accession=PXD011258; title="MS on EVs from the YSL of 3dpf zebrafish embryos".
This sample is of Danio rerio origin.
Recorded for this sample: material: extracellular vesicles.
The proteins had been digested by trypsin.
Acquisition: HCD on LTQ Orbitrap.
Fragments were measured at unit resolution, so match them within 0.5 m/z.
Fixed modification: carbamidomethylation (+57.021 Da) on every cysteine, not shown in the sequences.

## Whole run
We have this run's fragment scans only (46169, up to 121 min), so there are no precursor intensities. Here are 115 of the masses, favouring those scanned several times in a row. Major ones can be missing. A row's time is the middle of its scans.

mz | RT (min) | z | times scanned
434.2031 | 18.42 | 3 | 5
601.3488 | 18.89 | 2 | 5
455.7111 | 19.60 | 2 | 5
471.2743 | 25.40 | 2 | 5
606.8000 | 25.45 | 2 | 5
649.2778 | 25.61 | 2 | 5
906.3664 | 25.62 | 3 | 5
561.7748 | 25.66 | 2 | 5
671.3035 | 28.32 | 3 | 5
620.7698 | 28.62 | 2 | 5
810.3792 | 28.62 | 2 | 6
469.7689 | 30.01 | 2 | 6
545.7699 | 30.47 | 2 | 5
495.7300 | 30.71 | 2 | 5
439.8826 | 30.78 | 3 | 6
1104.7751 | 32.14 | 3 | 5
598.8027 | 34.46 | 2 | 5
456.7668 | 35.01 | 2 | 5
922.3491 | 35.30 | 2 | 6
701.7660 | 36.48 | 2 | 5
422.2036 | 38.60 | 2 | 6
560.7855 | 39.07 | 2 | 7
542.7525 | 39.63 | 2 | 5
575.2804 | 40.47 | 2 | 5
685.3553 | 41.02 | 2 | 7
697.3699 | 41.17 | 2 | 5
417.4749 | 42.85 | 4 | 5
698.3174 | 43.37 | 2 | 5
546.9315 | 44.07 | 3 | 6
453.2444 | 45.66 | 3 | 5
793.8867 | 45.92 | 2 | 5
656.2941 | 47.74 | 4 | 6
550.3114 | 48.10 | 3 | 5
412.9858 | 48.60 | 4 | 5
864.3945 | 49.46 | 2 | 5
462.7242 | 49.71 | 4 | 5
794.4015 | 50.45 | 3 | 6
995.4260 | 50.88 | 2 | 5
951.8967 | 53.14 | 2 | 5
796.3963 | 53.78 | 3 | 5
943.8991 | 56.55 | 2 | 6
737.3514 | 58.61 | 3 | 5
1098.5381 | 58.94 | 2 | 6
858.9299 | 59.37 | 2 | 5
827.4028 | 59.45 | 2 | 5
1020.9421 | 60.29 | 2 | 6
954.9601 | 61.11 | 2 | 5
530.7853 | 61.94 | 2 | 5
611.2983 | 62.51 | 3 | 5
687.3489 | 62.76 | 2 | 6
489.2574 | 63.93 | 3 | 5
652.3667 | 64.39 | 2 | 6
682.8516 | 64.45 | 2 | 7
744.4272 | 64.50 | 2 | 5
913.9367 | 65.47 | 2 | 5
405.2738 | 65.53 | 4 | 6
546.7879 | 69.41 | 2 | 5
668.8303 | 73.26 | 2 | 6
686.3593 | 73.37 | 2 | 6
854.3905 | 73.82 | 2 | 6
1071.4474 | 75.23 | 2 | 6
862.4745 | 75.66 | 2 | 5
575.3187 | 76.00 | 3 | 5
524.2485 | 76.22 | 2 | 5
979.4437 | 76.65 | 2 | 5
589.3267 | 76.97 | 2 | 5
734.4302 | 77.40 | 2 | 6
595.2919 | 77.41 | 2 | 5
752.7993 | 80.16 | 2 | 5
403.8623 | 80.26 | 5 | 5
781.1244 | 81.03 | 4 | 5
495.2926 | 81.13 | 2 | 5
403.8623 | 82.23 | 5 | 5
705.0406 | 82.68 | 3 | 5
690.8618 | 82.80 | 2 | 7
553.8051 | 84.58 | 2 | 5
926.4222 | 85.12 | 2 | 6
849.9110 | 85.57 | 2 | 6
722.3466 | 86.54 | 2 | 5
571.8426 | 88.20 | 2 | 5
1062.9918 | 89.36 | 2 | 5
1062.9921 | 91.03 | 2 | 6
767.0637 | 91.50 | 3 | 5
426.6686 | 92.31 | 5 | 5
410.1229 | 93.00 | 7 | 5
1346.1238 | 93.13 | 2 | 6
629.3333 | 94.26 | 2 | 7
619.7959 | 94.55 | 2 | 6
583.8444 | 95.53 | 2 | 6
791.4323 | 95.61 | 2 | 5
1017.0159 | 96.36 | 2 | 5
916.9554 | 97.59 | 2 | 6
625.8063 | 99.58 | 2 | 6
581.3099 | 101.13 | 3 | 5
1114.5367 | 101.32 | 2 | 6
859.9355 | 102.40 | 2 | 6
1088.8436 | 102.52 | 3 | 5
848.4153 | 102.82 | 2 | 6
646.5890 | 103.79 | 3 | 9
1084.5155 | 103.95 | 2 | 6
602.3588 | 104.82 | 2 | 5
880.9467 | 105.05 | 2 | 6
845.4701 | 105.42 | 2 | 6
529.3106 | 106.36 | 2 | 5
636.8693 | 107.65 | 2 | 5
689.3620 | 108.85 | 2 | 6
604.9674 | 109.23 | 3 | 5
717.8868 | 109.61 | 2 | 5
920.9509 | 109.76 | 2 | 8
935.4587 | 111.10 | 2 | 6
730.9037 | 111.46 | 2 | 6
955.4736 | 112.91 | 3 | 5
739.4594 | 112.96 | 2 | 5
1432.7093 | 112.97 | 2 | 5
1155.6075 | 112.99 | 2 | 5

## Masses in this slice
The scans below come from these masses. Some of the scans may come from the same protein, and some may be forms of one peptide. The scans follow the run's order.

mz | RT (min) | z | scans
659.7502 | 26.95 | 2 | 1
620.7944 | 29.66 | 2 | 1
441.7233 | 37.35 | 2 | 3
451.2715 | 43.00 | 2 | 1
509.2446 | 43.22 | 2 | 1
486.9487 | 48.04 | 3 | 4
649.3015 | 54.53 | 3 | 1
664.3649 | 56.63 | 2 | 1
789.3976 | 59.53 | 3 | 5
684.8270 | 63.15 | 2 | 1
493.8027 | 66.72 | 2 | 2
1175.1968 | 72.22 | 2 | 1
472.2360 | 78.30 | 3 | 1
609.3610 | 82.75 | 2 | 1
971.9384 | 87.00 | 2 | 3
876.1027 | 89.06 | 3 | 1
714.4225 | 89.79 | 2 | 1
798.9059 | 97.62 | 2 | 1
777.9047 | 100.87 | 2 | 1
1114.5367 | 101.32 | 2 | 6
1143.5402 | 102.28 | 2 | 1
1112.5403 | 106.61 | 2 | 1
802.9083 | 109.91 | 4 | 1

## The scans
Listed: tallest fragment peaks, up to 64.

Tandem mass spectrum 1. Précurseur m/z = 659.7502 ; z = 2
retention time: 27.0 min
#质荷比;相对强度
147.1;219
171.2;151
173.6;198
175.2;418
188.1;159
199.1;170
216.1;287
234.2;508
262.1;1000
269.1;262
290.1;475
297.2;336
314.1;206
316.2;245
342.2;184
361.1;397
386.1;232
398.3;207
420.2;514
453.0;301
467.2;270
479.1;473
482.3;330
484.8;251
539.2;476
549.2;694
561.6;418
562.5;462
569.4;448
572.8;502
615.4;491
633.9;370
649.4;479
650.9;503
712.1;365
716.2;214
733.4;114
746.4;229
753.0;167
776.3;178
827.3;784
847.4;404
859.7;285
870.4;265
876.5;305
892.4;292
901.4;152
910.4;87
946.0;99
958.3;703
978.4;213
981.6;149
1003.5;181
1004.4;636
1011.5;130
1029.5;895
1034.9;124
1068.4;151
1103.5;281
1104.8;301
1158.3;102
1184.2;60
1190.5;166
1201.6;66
Likeliest peptide: CEAMDYEADSK, probability 99%
Protein: Basal cell adhesion molecule isoform 1 precursor (bcam, A0AB13A3N4)
Fragment matches: 147.1: y(1), 216.1: y(2)-H2O, 234.2: y(2), 262.1: a(2), 290.1: b(2), 361.1: b(3), 420.2: y(4), 549.2: y(5), 650.9: p-H2O(2+), 712.1: y(6), 827.3: y(7), 958.3: y(8), 1029.5: y(9), 1158.3: y(10)

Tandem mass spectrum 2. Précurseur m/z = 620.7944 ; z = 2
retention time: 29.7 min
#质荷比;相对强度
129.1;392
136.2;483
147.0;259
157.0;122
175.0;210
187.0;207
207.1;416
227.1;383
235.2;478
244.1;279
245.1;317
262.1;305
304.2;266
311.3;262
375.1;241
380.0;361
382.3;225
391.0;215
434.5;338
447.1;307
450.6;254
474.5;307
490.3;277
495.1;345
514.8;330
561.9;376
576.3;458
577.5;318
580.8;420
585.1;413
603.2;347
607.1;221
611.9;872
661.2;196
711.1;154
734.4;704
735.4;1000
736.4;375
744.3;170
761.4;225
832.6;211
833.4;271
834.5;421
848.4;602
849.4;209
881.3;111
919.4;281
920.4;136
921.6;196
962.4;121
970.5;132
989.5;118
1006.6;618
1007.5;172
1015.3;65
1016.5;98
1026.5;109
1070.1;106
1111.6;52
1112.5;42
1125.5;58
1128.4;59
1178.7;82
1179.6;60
Likeliest peptide: AYSALTNEESR, probability 99%
Protein: Translocation protein SEC63 homolog (sec63, Q6DGY6)
Fragment matches: 136.2: Y immonium, 157.0: y(1)-H2O, 175.0: y(1), 207.1: a(2), 235.2: b(2), 244.1: y(2)-H2O, 262.1: y(2), 304.2: b(3)-H2O, 375.1: b(4)-H2O, 391.0: y(3), 611.9: p-H2O(2+), 735.4: y(6), 736.4: y(6) M+1, 833.4: b(8)-NH3, 848.4: y(7), 849.4: y(7) M+1, 919.4: y(8), 920.4: y(8) M+1, 962.4: b(9)-NH3, 989.5: y(9)-NH3, 1006.6: y(9), 1007.5: y(9) M+1

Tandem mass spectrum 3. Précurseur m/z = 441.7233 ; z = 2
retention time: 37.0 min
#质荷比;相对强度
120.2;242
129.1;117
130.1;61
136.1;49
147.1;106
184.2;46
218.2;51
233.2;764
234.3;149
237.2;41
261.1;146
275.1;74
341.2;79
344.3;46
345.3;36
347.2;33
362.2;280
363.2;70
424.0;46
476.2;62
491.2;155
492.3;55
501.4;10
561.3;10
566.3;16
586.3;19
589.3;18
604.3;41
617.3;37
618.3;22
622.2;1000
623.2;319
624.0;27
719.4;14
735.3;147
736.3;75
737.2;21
Likeliest peptide: FIMESGAK, probability 99%
Protein: DNA-(apurinic or apyrimidinic site) lyase (rps3, Q7ZVD9)
Fragment matches: 129.1: y(1)-H2O, 147.1: y(1), 218.2: y(2), 233.2: a(2), 261.1: b(2), 275.1: y(3), 344.3: y(4)-H2O, 362.2: y(4), 363.2: y(4) M+1, 491.2: y(5), 492.3: y(5) M+1, 604.3: y(6)-H2O, 622.2: y(6), 623.2: y(6) M+1, 735.3: y(7), 736.3: b(7), 737.2: b(7) M+1

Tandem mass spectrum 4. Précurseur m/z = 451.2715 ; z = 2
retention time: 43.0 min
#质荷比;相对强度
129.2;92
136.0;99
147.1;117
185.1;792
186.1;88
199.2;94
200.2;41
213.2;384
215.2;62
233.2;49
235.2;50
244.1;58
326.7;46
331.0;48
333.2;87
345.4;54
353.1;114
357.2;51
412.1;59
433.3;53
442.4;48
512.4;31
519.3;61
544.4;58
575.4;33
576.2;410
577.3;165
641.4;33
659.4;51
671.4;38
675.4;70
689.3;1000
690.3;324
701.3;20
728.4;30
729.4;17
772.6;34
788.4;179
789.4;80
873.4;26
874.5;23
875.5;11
Likeliest peptide: IVIGGESVK, probability 99%
Protein: Aldehyde dehydrogenase (aldh3b1, Q7ZU10)
Fragment matches: 129.2: y(1)-H2O, 147.1: y(1), 185.1: a(2), 213.2: b(2), 333.2: y(3), 345.4: y(7)(2+), 442.4: p-H2O(2+), 519.3: y(5), 576.2: y(6), 577.3: y(6) M+1, 671.4: y(7)-H2O, 689.3: y(7), 690.3: y(7) M+1, 788.4: y(8), 789.4: y(8) M+1

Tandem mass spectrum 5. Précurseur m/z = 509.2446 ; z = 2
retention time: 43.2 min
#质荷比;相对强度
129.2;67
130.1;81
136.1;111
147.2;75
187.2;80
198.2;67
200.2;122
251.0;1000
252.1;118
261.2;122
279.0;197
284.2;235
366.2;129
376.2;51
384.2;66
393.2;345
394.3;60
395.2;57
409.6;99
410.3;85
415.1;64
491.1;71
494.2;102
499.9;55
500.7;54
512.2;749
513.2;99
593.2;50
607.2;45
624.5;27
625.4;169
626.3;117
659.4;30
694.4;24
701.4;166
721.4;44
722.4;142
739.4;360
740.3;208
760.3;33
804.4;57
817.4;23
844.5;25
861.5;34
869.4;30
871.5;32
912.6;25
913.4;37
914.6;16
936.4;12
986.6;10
Likeliest peptide: DYNLPMHK, probability 99%
Protein: Ribosomal protein L4 (rpl4, Q7ZW95)
Fragment matches: 130.1: y(1)-NH3, 136.1: Y immonium, 147.2: y(1), 251.0: a(2), 261.2: b(2)-H2O, 279.0: b(2), 284.2: y(2), 376.2: b(3)-NH3, 393.2: b(3), 394.3: b(3) M+1, 415.1: y(3), 512.2: y(4), 513.2: y(4) M+1, 625.4: y(5), 721.4: y(6)-H2O, 722.4: y(6)-NH3, 739.4: y(6), 740.3: y(6) M+1

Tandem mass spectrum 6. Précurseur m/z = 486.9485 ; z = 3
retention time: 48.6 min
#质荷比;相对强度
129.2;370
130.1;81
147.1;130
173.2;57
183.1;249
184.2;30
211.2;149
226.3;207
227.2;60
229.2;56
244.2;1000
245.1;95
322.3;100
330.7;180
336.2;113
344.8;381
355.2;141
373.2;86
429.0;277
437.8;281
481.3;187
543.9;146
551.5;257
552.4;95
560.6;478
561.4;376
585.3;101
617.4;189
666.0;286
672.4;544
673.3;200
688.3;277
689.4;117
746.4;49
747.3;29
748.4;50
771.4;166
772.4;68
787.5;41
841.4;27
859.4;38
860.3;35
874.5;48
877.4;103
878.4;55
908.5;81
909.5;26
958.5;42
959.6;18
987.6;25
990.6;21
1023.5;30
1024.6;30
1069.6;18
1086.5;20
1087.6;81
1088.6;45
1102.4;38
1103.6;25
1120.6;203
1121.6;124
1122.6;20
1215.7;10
Likeliest peptide: KPLPDHVSIVEPK, probability 99%
Protein: DNA-(apurinic or apyrimidinic site) lyase (rps3, Q7ZVD9)
Fragment matches: 129.2: y(1)-H2O, 147.1: y(1), 226.3: b(2) or y(2)-H2O, 244.2: y(2), 344.8: b(6)(2+), 355.2: y(3)-H2O, 373.2: y(3), 437.8: b(8)(2+), 543.9: b(10)(2+), 560.6: y(10)(2+), 585.3: y(5), 617.4: y(11)(2+), 666.0: y(12)(2+), 672.4: y(6), 673.3: y(6) M+1, 688.3: b(6), 689.4: b(6) M+1, 771.4: y(7), 772.4: y(7) M+1, 787.5: b(7), 874.5: b(8), 908.5: y(8), 909.5: y(8) M+1, 987.6: b(9), 1023.5: y(9), 1069.6: b(10)-NH3, 1086.5: b(10), 1120.6: y(10), 1121.6: y(10) M+1, 1215.7: b(11)

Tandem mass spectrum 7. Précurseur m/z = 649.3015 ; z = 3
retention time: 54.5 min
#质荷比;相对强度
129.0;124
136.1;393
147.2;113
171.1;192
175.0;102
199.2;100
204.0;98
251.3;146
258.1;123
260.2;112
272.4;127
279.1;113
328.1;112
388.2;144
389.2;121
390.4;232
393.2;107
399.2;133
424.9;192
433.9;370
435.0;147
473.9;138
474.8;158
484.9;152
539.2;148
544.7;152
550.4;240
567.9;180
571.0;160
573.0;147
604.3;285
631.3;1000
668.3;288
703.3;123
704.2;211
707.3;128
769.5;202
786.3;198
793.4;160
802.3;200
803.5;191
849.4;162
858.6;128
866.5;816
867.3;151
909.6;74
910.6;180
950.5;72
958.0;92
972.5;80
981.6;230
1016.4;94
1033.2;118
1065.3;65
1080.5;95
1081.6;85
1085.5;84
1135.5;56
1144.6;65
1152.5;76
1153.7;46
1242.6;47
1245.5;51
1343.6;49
Likeliest peptide: VPMGNM(ox)GVYDPTEIHNR, probability 65% / VPM(ox)GNMGVYDPTEIHNR, probability 35%
Positional isomers that this scan does not fully resolve.
Protein: Protein cornichon homolog 4 isoform X2 (cnih4, A0A8N7T6U1)
Fragment matches (top candidate): 136.1: Y immonium, 175.0: y(1), 328.1: b(3) or y(8)(3+), 433.9: y(7)(2+), 539.2: y(4), 573.0: y(9)(2+), 668.3: y(5), 703.3: b(7), 769.5: y(6), 802.3: b(8), 849.4: y(7)-NH3, 866.5: y(7), 981.6: y(8), 1080.5: b(10), 1144.6: y(9)

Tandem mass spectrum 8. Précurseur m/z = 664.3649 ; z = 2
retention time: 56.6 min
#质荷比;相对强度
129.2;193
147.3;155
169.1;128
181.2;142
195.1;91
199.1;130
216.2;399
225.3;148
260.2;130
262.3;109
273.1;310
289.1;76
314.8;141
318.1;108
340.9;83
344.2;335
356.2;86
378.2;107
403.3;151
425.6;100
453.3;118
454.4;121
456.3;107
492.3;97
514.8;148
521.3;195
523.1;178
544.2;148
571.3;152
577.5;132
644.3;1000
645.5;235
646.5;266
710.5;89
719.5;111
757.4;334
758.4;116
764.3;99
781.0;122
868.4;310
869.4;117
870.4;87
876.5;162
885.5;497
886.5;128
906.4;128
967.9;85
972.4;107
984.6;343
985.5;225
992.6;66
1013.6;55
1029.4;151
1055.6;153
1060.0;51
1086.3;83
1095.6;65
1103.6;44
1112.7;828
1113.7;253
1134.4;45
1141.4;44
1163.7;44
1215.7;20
Likeliest peptide: SQGAVQLPASELK, probability 99%
Protein: von Willebrand factor A domain-containing protein 2 (vwa2, A0AA70RFA5)
Fragment matches: 199.1: b(2)-NH3, 216.2: b(2), 260.2: y(2), 273.1: b(3), 344.2: b(4), 571.3: b(6), 644.3: y(6), 645.5: y(6) M+1, 757.4: y(7), 758.4: y(7) M+1, 764.3: b(8)-NH3, 885.5: y(8), 886.5: y(8) M+1, 984.6: y(9), 985.5: y(9) M+1, 1055.6: y(10), 1095.6: y(11)-NH3, 1112.7: y(11), 1113.7: y(11) M+1, 1163.7: b(12)-H2O

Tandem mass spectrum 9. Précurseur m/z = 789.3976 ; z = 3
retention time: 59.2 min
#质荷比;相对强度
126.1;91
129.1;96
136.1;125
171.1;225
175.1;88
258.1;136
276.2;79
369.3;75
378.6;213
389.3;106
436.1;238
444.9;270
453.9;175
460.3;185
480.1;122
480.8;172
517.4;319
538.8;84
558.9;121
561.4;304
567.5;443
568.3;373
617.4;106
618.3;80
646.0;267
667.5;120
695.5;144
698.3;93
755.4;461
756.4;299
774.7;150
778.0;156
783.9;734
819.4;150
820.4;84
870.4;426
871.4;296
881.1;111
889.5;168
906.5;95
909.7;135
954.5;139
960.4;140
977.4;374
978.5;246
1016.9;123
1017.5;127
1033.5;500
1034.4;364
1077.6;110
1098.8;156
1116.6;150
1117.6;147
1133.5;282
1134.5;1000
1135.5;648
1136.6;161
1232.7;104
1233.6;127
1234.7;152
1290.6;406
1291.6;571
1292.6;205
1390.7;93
Likeliest peptide: unknown

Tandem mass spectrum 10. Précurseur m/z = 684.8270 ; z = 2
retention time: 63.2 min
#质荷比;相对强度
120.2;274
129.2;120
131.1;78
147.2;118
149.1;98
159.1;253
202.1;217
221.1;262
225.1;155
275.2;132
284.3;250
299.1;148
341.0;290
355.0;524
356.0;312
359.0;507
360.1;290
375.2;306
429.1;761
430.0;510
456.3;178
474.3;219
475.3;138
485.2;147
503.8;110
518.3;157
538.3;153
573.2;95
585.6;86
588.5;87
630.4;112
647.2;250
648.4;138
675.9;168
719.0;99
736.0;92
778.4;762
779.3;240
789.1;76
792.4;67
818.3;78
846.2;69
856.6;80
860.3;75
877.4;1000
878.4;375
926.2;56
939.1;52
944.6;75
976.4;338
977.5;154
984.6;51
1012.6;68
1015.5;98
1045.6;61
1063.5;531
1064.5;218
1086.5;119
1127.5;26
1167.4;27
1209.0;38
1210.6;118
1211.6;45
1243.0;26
Likeliest peptide: SAFSVVMEENQK, probability 99%
Protein: Cation-dependent mannose-6-phosphate receptor (m6pr, Q6P032)
Fragment matches: 120.2: F immonium, 131.1: a(2), 147.2: y(1), 159.1: b(2), 275.2: y(2), 375.2: b(4)-H2O, 474.3: b(5)-H2O, 518.3: y(4), 630.4: y(5)-NH3, 647.2: y(5), 648.4: y(5) M+1, 675.9: p-H2O(2+), 778.4: y(6), 779.3: y(6) M+1, 860.3: y(7)-NH3, 877.4: y(7), 878.4: y(7) M+1, 976.4: y(8), 977.5: y(8) M+1, 1045.6: y(9)-H2O, 1063.5: y(9), 1064.5: y(9) M+1, 1210.6: y(10), 1211.6: y(10) M+1

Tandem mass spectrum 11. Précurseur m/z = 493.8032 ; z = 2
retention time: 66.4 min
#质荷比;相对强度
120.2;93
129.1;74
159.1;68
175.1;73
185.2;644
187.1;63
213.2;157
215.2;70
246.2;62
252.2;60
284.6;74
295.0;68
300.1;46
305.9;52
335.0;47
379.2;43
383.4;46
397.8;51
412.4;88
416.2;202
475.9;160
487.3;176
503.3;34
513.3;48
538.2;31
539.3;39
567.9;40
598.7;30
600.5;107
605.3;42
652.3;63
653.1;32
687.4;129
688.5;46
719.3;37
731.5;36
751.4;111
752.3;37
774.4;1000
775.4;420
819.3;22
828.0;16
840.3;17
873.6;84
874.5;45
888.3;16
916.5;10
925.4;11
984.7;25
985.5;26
Likeliest peptide: IVSSIQALR, probability 98%
Protein: Ephrin type-A receptor 6 isoform X1 (epha6, A0AA53EB82)
Fragment matches: 175.1: y(1), 185.2: a(2), 213.2: b(2), 300.1: b(3), 487.3: y(4), 600.5: y(5), 687.4: y(6), 688.5: y(6) M+1, 774.4: y(7), 775.4: y(7) M+1, 873.6: y(8), 874.5: y(8) M+1

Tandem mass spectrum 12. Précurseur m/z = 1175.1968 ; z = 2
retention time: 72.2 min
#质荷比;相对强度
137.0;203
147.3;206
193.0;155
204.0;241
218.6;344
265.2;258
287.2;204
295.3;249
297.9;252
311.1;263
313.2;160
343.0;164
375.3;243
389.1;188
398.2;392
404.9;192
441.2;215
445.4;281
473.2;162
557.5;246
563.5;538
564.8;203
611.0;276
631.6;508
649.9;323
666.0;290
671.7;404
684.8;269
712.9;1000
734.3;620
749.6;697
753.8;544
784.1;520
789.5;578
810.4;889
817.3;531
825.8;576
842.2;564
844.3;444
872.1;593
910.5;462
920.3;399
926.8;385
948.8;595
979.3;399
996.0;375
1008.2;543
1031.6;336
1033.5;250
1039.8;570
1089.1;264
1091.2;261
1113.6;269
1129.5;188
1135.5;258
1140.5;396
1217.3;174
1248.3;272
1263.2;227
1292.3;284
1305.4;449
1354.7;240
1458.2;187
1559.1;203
Likeliest peptide: unknown

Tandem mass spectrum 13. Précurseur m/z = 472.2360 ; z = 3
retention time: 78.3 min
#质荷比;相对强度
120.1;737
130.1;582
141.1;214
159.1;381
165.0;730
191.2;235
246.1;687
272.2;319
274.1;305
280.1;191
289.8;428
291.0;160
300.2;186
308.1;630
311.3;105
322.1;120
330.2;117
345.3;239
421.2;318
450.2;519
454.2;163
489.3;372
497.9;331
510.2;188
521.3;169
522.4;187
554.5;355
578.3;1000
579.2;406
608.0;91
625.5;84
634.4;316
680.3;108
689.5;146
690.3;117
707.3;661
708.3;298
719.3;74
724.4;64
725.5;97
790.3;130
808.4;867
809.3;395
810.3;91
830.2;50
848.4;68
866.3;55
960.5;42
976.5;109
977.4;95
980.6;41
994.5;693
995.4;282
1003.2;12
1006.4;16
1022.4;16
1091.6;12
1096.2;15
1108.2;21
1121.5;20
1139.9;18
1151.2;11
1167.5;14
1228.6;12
Likeliest peptide: FCIWTEGAFRK, probability 99%
Protein: Ribosomal protein L4 (rpl4, Q7ZW95)
Fragment matches: 120.1: F immonium, 159.1: W immonium, 280.1: a(2), 289.8: y(5)(2+), 308.1: b(2), 345.3: y(6)-H2O(2+), 421.2: b(3), 450.2: y(3), 497.9: y(8)(2+), 521.3: y(4), 554.5: y(9)(2+), 578.3: y(5), 579.2: y(5) M+1, 625.5: y(10)-H2O(2+), 634.4: y(10)(2+), 680.3: a(5), 707.3: y(6), 808.4: y(7), 809.3: y(7) M+1, 866.3: a(7), 994.5: y(8), 995.4: y(8) M+1

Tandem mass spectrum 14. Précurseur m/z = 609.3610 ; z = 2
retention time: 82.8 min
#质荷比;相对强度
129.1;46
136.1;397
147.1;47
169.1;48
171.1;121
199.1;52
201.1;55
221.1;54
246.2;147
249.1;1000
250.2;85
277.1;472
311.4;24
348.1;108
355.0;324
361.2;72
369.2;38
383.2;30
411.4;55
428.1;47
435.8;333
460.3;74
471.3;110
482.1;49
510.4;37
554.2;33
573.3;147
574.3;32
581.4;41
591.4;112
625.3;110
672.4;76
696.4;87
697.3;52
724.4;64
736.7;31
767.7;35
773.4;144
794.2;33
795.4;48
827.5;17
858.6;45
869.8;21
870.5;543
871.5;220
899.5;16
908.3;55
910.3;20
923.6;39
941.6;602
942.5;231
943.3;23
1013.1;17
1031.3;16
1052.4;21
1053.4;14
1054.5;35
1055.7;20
Likeliest peptide: YIAPTVIVDVK, probability 99%
Protein: Aldehyde dehydrogenase (aldh3b1, Q7ZU10)
Fragment matches: 129.1: y(1)-H2O, 147.1: y(1), 246.2: y(2), 249.1: a(2), 277.1: b(2), 348.1: b(3), 361.2: y(3), 435.8: y(8)(2+), 460.3: y(4), 471.3: y(9)(2+), 573.3: y(5), 574.3: y(5) M+1, 672.4: y(6), 773.4: y(7), 870.5: y(8), 871.5: y(8) M+1, 923.6: y(9)-H2O, 941.6: y(9), 942.5: y(9) M+1

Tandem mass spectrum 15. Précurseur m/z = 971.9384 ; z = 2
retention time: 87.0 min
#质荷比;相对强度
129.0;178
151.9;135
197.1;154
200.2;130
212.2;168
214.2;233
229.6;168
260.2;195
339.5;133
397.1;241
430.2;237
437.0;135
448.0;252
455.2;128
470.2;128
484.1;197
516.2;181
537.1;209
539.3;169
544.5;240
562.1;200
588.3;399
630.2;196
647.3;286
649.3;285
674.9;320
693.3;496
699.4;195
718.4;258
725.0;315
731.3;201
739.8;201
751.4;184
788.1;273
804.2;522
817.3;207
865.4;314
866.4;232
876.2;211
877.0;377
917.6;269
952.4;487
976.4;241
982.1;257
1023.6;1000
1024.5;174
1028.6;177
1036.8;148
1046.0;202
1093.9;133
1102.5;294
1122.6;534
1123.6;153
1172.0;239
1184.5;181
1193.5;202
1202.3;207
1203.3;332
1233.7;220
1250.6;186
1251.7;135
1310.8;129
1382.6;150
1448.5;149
Likeliest peptide: none found

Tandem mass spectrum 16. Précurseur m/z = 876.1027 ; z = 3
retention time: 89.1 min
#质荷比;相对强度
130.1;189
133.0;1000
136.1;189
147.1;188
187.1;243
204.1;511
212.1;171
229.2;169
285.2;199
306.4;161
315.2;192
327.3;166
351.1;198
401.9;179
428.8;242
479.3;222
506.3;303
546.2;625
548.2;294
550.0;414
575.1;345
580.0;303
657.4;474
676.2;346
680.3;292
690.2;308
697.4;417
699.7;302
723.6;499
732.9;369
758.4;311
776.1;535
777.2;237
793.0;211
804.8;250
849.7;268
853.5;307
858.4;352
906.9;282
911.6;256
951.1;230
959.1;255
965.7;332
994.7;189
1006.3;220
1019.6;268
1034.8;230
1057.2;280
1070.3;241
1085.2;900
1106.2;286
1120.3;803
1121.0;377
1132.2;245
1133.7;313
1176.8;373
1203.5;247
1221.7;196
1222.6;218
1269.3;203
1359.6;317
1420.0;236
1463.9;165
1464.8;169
Likeliest peptide: TEDAEMVKDPELNKPLLEDAIAAN, probability 90%
Protein: Uncharacterized protein tmem176l.1 (tmem176l.1, A0ACD6B7I3)
Fragment matches: 133.0: y(1), 187.1: y(2)-NH3, 204.1: y(2), 546.2: b(5), 680.3: b(12)(2+), 723.6: b(19)(3+), 758.4: b(7)-H2O, 776.1: b(7), 777.2: b(7) M+1, 804.8: y(15)(2+), 849.7: b(15)(2+), 1019.6: b(9), 1120.3: b(20)(2+), 1132.2: y(21)-H2O(2+), 1176.8: b(21)(2+), 1203.5: b(22)-NH3(2+) or b(22)-H2O(2+)

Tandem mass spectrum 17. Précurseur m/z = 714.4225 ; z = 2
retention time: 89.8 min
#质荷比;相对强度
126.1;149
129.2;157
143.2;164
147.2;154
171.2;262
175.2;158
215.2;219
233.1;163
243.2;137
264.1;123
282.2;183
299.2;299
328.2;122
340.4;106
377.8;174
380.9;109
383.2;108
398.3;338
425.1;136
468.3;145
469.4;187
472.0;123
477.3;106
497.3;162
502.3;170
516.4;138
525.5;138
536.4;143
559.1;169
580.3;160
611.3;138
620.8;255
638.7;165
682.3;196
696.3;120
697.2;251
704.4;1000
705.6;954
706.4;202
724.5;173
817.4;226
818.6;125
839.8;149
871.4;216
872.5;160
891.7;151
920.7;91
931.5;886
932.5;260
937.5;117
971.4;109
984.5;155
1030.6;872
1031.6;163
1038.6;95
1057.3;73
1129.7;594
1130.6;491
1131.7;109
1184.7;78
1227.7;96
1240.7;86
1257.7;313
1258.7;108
Likeliest peptide: (ac)-KQVVNIPSFVVR, probability 85% / K(ac)QVVNIPSFVVR, probability 5%
Positional isomers that this scan does not fully resolve.
Protein: Small ribosomal subunit protein uS4 (rps9, Q6P5M3)
Fragment matches (top candidate): 143.2: a(1), 171.2: b(1), 175.2: y(1), 282.2: b(2)-NH3, 299.2: b(2), 398.3: b(3), 469.4: a(4), 497.3: b(4), 502.3: y(4)-H2O, 611.3: b(5), 704.4: y(6), 724.5: b(6), 817.4: y(7), 931.5: y(8), 932.5: y(8) M+1, 1030.6: y(9), 1031.6: y(9) M+1, 1038.6: b(9)-NH3, 1129.7: y(10), 1130.6: y(10) M+1, 1240.7: y(11)-NH3, 1257.7: y(11), 1258.7: y(11) M+1

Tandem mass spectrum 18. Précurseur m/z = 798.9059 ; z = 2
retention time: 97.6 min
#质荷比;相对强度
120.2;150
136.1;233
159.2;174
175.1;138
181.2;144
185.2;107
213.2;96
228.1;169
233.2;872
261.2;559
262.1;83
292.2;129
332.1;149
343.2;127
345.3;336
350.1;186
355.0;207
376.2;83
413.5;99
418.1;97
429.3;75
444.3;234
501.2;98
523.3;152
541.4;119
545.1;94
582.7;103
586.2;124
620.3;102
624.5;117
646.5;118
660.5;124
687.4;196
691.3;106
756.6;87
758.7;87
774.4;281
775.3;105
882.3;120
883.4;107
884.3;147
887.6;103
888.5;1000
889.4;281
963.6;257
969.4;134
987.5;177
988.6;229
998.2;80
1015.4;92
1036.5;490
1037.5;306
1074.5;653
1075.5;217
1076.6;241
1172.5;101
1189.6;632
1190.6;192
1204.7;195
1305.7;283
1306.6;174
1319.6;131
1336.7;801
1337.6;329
Likeliest peptide: FLFDSVNSQDVGLR, probability 99%
Protein: Importin-5 (kpnb3, B8JHR9)
Fragment matches: 175.1: y(1), 233.2: a(2), 261.2: b(2), 345.3: y(3), 444.3: y(4), 523.3: b(4), 687.4: y(6), 691.3: b(6)-H2O, 774.4: y(7), 775.3: y(7) M+1, 888.5: y(8), 889.4: y(8) M+1, 987.5: y(9), 1074.5: y(10), 1075.5: y(10) M+1, 1172.5: y(11)-NH3, 1189.6: y(11), 1190.6: y(11) M+1, 1319.6: y(12)-NH3, 1336.7: y(12), 1337.6: y(12) M+1

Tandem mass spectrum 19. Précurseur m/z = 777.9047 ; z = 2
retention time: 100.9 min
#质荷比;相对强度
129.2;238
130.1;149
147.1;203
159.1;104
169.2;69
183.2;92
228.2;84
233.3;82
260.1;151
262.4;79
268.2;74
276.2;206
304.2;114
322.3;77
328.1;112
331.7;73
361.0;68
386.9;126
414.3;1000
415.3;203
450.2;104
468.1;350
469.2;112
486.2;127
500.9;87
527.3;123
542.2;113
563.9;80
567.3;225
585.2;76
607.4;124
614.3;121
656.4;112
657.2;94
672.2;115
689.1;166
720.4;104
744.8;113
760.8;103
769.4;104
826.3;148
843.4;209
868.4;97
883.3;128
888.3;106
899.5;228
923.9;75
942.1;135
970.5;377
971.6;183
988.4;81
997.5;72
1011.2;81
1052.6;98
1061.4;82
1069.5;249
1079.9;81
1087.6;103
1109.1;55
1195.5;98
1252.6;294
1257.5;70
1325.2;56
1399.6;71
Likeliest peptide: (pyro)-QSEGTVSNLEIPGLK, probability 99%
Protein: Low-density lipoprotein receptor-related protein 1 isoform X1 (lrp1ab, A0A8M9PTJ2)
Fragment matches: 147.1: y(1), 260.1: y(2), 328.1: b(3), 414.3: y(4), 415.3: y(4) M+1, 468.1: b(5)-H2O, 486.2: b(5), 527.3: y(5), 567.3: b(6)-H2O, 585.2: b(6), 614.3: y(12)(2+), 656.4: y(6), 672.2: b(7), 769.4: y(7), 899.5: b(9), 970.5: y(9), 971.6: y(9) M+1, 1069.5: y(10)

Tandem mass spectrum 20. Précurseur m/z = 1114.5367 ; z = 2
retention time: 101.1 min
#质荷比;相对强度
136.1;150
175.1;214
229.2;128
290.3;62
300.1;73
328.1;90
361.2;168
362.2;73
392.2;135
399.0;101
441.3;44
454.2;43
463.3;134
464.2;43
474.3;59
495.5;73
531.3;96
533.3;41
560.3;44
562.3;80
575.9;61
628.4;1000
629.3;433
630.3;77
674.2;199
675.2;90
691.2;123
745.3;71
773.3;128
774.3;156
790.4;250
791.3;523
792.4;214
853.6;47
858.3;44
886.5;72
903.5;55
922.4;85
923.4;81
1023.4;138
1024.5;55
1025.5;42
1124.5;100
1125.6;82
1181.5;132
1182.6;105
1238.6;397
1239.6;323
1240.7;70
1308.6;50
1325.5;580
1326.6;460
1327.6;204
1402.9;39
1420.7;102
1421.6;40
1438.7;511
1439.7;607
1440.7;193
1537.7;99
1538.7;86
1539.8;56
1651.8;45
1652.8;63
Likeliest peptide: DLYANNVLSGGTTMYPGIADR, probability 99%
Protein: Actin alpha cardiac muscle 1b (actc1b, Q9I8V1)
Fragment matches: 136.1: Y immonium, 175.1: y(1), 229.2: b(2), 290.3: y(2), 361.2: y(3), 392.2: b(3), 463.3: b(4), 464.2: b(4) M+1, 474.3: y(4), 531.3: y(5), 560.3: b(5)-NH3, 628.4: y(6), 629.3: y(6) M+1, 674.2: b(6)-NH3, 675.2: b(6)-NH3 M+1, 691.2: b(6), 773.3: b(7)-NH3, 774.3: y(7)-NH3, 790.4: b(7), 791.3: y(7), 792.4: y(7) M+1, 886.5: b(8)-NH3, 903.5: b(8), 922.4: y(8), 1023.4: y(9), 1024.5: y(9) M+1, 1124.5: y(10), 1125.6: y(10) M+1, 1181.5: y(11), 1182.6: y(11) M+1, 1238.6: y(12), 1239.6: y(12) M+1, 1308.6: y(13)-NH3, 1325.5: y(13), 1326.6: y(13) M+1, 1420.7: y(14)-H2O or b(14)-NH3, 1438.7: y(14), 1537.7: y(15), 1538.7: y(15) M+1, 1651.8: y(16)

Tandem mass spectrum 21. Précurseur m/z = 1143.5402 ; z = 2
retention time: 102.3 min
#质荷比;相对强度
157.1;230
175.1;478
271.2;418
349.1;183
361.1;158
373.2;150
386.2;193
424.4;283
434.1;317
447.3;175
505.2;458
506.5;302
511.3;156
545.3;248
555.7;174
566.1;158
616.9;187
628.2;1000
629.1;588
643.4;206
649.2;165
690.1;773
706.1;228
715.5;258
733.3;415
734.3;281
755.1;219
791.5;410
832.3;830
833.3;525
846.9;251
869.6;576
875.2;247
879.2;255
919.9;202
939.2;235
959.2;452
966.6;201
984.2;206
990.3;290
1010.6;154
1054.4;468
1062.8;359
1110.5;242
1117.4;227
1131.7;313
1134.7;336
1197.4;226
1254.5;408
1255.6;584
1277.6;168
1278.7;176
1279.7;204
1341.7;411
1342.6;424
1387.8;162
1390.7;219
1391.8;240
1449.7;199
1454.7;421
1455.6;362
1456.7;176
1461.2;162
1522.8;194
Compared with scan 20, this peptide measures about 58.01 Da heavier. The peaks in common include scan 20's y(1), y(3), y(6) and y(7).
Likeliest peptide: (ac)-DLYANNVLSGGTTM(ox)YPGIADR, probability 85%
Protein: Actin alpha cardiac muscle 1b (actc1b, Q9I8V1)
Fragment matches: 157.1: y(1)-H2O, 175.1: y(1), 271.2: b(2), 361.1: y(3), 434.1: b(3), 505.2: b(4), 628.2: y(6), 733.3: b(6), 791.5: y(7), 832.3: b(7), 833.3: b(7) M+1, 1134.7: p-H2O(2+), 1197.4: y(11), 1254.5: y(12), 1341.7: y(13), 1342.6: y(13) M+1, 1454.7: y(14), 1455.6: y(14) M+1

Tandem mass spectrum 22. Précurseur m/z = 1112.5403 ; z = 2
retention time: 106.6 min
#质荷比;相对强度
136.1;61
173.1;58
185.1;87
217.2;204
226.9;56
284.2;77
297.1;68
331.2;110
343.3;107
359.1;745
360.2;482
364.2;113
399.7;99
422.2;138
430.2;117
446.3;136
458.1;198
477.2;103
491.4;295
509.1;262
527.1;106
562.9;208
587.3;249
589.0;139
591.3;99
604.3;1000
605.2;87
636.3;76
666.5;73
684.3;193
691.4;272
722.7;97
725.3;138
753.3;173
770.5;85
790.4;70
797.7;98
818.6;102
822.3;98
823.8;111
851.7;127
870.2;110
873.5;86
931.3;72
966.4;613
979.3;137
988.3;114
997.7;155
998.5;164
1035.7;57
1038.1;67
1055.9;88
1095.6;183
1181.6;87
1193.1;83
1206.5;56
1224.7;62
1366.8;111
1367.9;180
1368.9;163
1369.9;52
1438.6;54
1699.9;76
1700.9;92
Likeliest peptide: not identified

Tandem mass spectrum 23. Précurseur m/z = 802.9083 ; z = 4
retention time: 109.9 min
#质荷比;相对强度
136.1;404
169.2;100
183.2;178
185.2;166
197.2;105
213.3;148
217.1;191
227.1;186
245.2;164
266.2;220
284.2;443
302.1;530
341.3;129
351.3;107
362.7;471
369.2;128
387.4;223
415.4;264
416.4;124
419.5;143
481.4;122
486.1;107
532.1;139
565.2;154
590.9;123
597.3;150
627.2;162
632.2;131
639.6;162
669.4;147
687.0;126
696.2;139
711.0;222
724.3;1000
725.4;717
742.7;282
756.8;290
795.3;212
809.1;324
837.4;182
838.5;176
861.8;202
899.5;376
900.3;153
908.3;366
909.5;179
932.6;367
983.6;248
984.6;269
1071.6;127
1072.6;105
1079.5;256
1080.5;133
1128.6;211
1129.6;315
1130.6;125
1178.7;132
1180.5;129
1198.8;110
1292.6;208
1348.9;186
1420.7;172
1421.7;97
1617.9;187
Likeliest peptide: (ac)-TTGIVLDAGDGVTHNVPVYEGYALPHAIMR, probability 85%
Protein: Actin alpha cardiac muscle 1b (actc1b, Q9I8V1)
Fragment matches: 136.1: Y immonium, 217.1: a(2), 227.1: b(2)-H2O, 245.2: b(2), 284.2: b(3)-H2O, 302.1: b(3), 362.7: y(6)(2+), 415.4: b(4), 419.5: y(7)(2+) or y(3), 627.2: y(5) or b(6), 711.0: y(12)(2+), 724.3: y(6), 795.3: b(8)-H2O, 809.1: y(14)(2+), 837.4: y(7), 899.5: y(25)(3+), 908.3: y(8), 909.5: y(8) M+1, 1071.6: y(9), 1072.6: y(9) M+1, 1128.6: y(10), 1198.8: y(22)(2+), 1420.7: y(12), 1421.7: y(12) M+1

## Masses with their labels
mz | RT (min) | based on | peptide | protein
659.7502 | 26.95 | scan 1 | CEAMDYEADSK | bcam
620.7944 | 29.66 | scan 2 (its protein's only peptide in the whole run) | AYSALTNEESR | sec63 (rests on one peptide)
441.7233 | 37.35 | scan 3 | FIMESGAK | rps3
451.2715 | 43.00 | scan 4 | IVIGGESVK | aldh3b1
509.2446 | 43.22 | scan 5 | DYNLPMHK | rpl4
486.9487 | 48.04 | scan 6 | KPLPDHVSIVEPK | rps3
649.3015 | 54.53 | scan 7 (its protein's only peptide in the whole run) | VPMGNM(ox)GVYDPTEIHNR (site uncertain) | cnih4 (rests on one peptide)
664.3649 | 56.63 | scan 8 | SQGAVQLPASELK | vwa2
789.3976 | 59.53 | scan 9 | not assigned | -
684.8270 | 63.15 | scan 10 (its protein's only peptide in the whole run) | SAFSVVMEENQK | m6pr (rests on one peptide)
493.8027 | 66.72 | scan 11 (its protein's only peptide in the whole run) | IVSSIQALR | epha6 (rests on one peptide)
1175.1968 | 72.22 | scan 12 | not assigned | -
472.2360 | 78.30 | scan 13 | FCIWTEGAFRK | rpl4
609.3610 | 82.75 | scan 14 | YIAPTVIVDVK | aldh3b1
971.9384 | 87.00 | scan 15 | not assigned | -
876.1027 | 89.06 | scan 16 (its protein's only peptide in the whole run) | TEDAEMVKDPELNKPLLEDAIAAN | tmem176l.1 (rests on one peptide)
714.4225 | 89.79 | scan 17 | (ac)-KQVVNIPSFVVR (site uncertain) | rps9
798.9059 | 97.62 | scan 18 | FLFDSVNSQDVGLR | kpnb3
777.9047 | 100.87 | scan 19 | (pyro)-QSEGTVSNLEIPGLK | lrp1ab
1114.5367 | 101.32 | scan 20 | DLYANNVLSGGTTMYPGIADR | actc1b
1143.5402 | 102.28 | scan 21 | (ac)-DLYANNVLSGGTTM(ox)YPGIADR | actc1b
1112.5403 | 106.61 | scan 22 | not assigned | -
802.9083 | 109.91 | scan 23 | (ac)-TTGIVLDAGDGVTHNVPVYEGYALPHAIMR | actc1b

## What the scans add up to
- Scans 3 and 6: 2 peptides of DNA-(apurinic or apyrimidinic site) lyase (rps3, Q7ZVD9). These scans cover residues 125-132 and 202-214 of its 245 residues.
- Scans 4 and 14: 2 peptides of Aldehyde dehydrogenase (aldh3b1, Q7ZU10). These scans cover residues 305-313 and 317-327 of its 473 residues.
- Scans 5 and 13: 2 peptides of Ribosomal protein L4 (rpl4, Q7ZW95). These scans cover residues 249-259 and 276-283 of its 375 residues.
- Scans 20, 21 and 23: 2 peptides of Actin alpha cardiac muscle 1b (actc1b, Q9I8V1). These scans cover residues 150-179 and 294-314 of its 377 residues.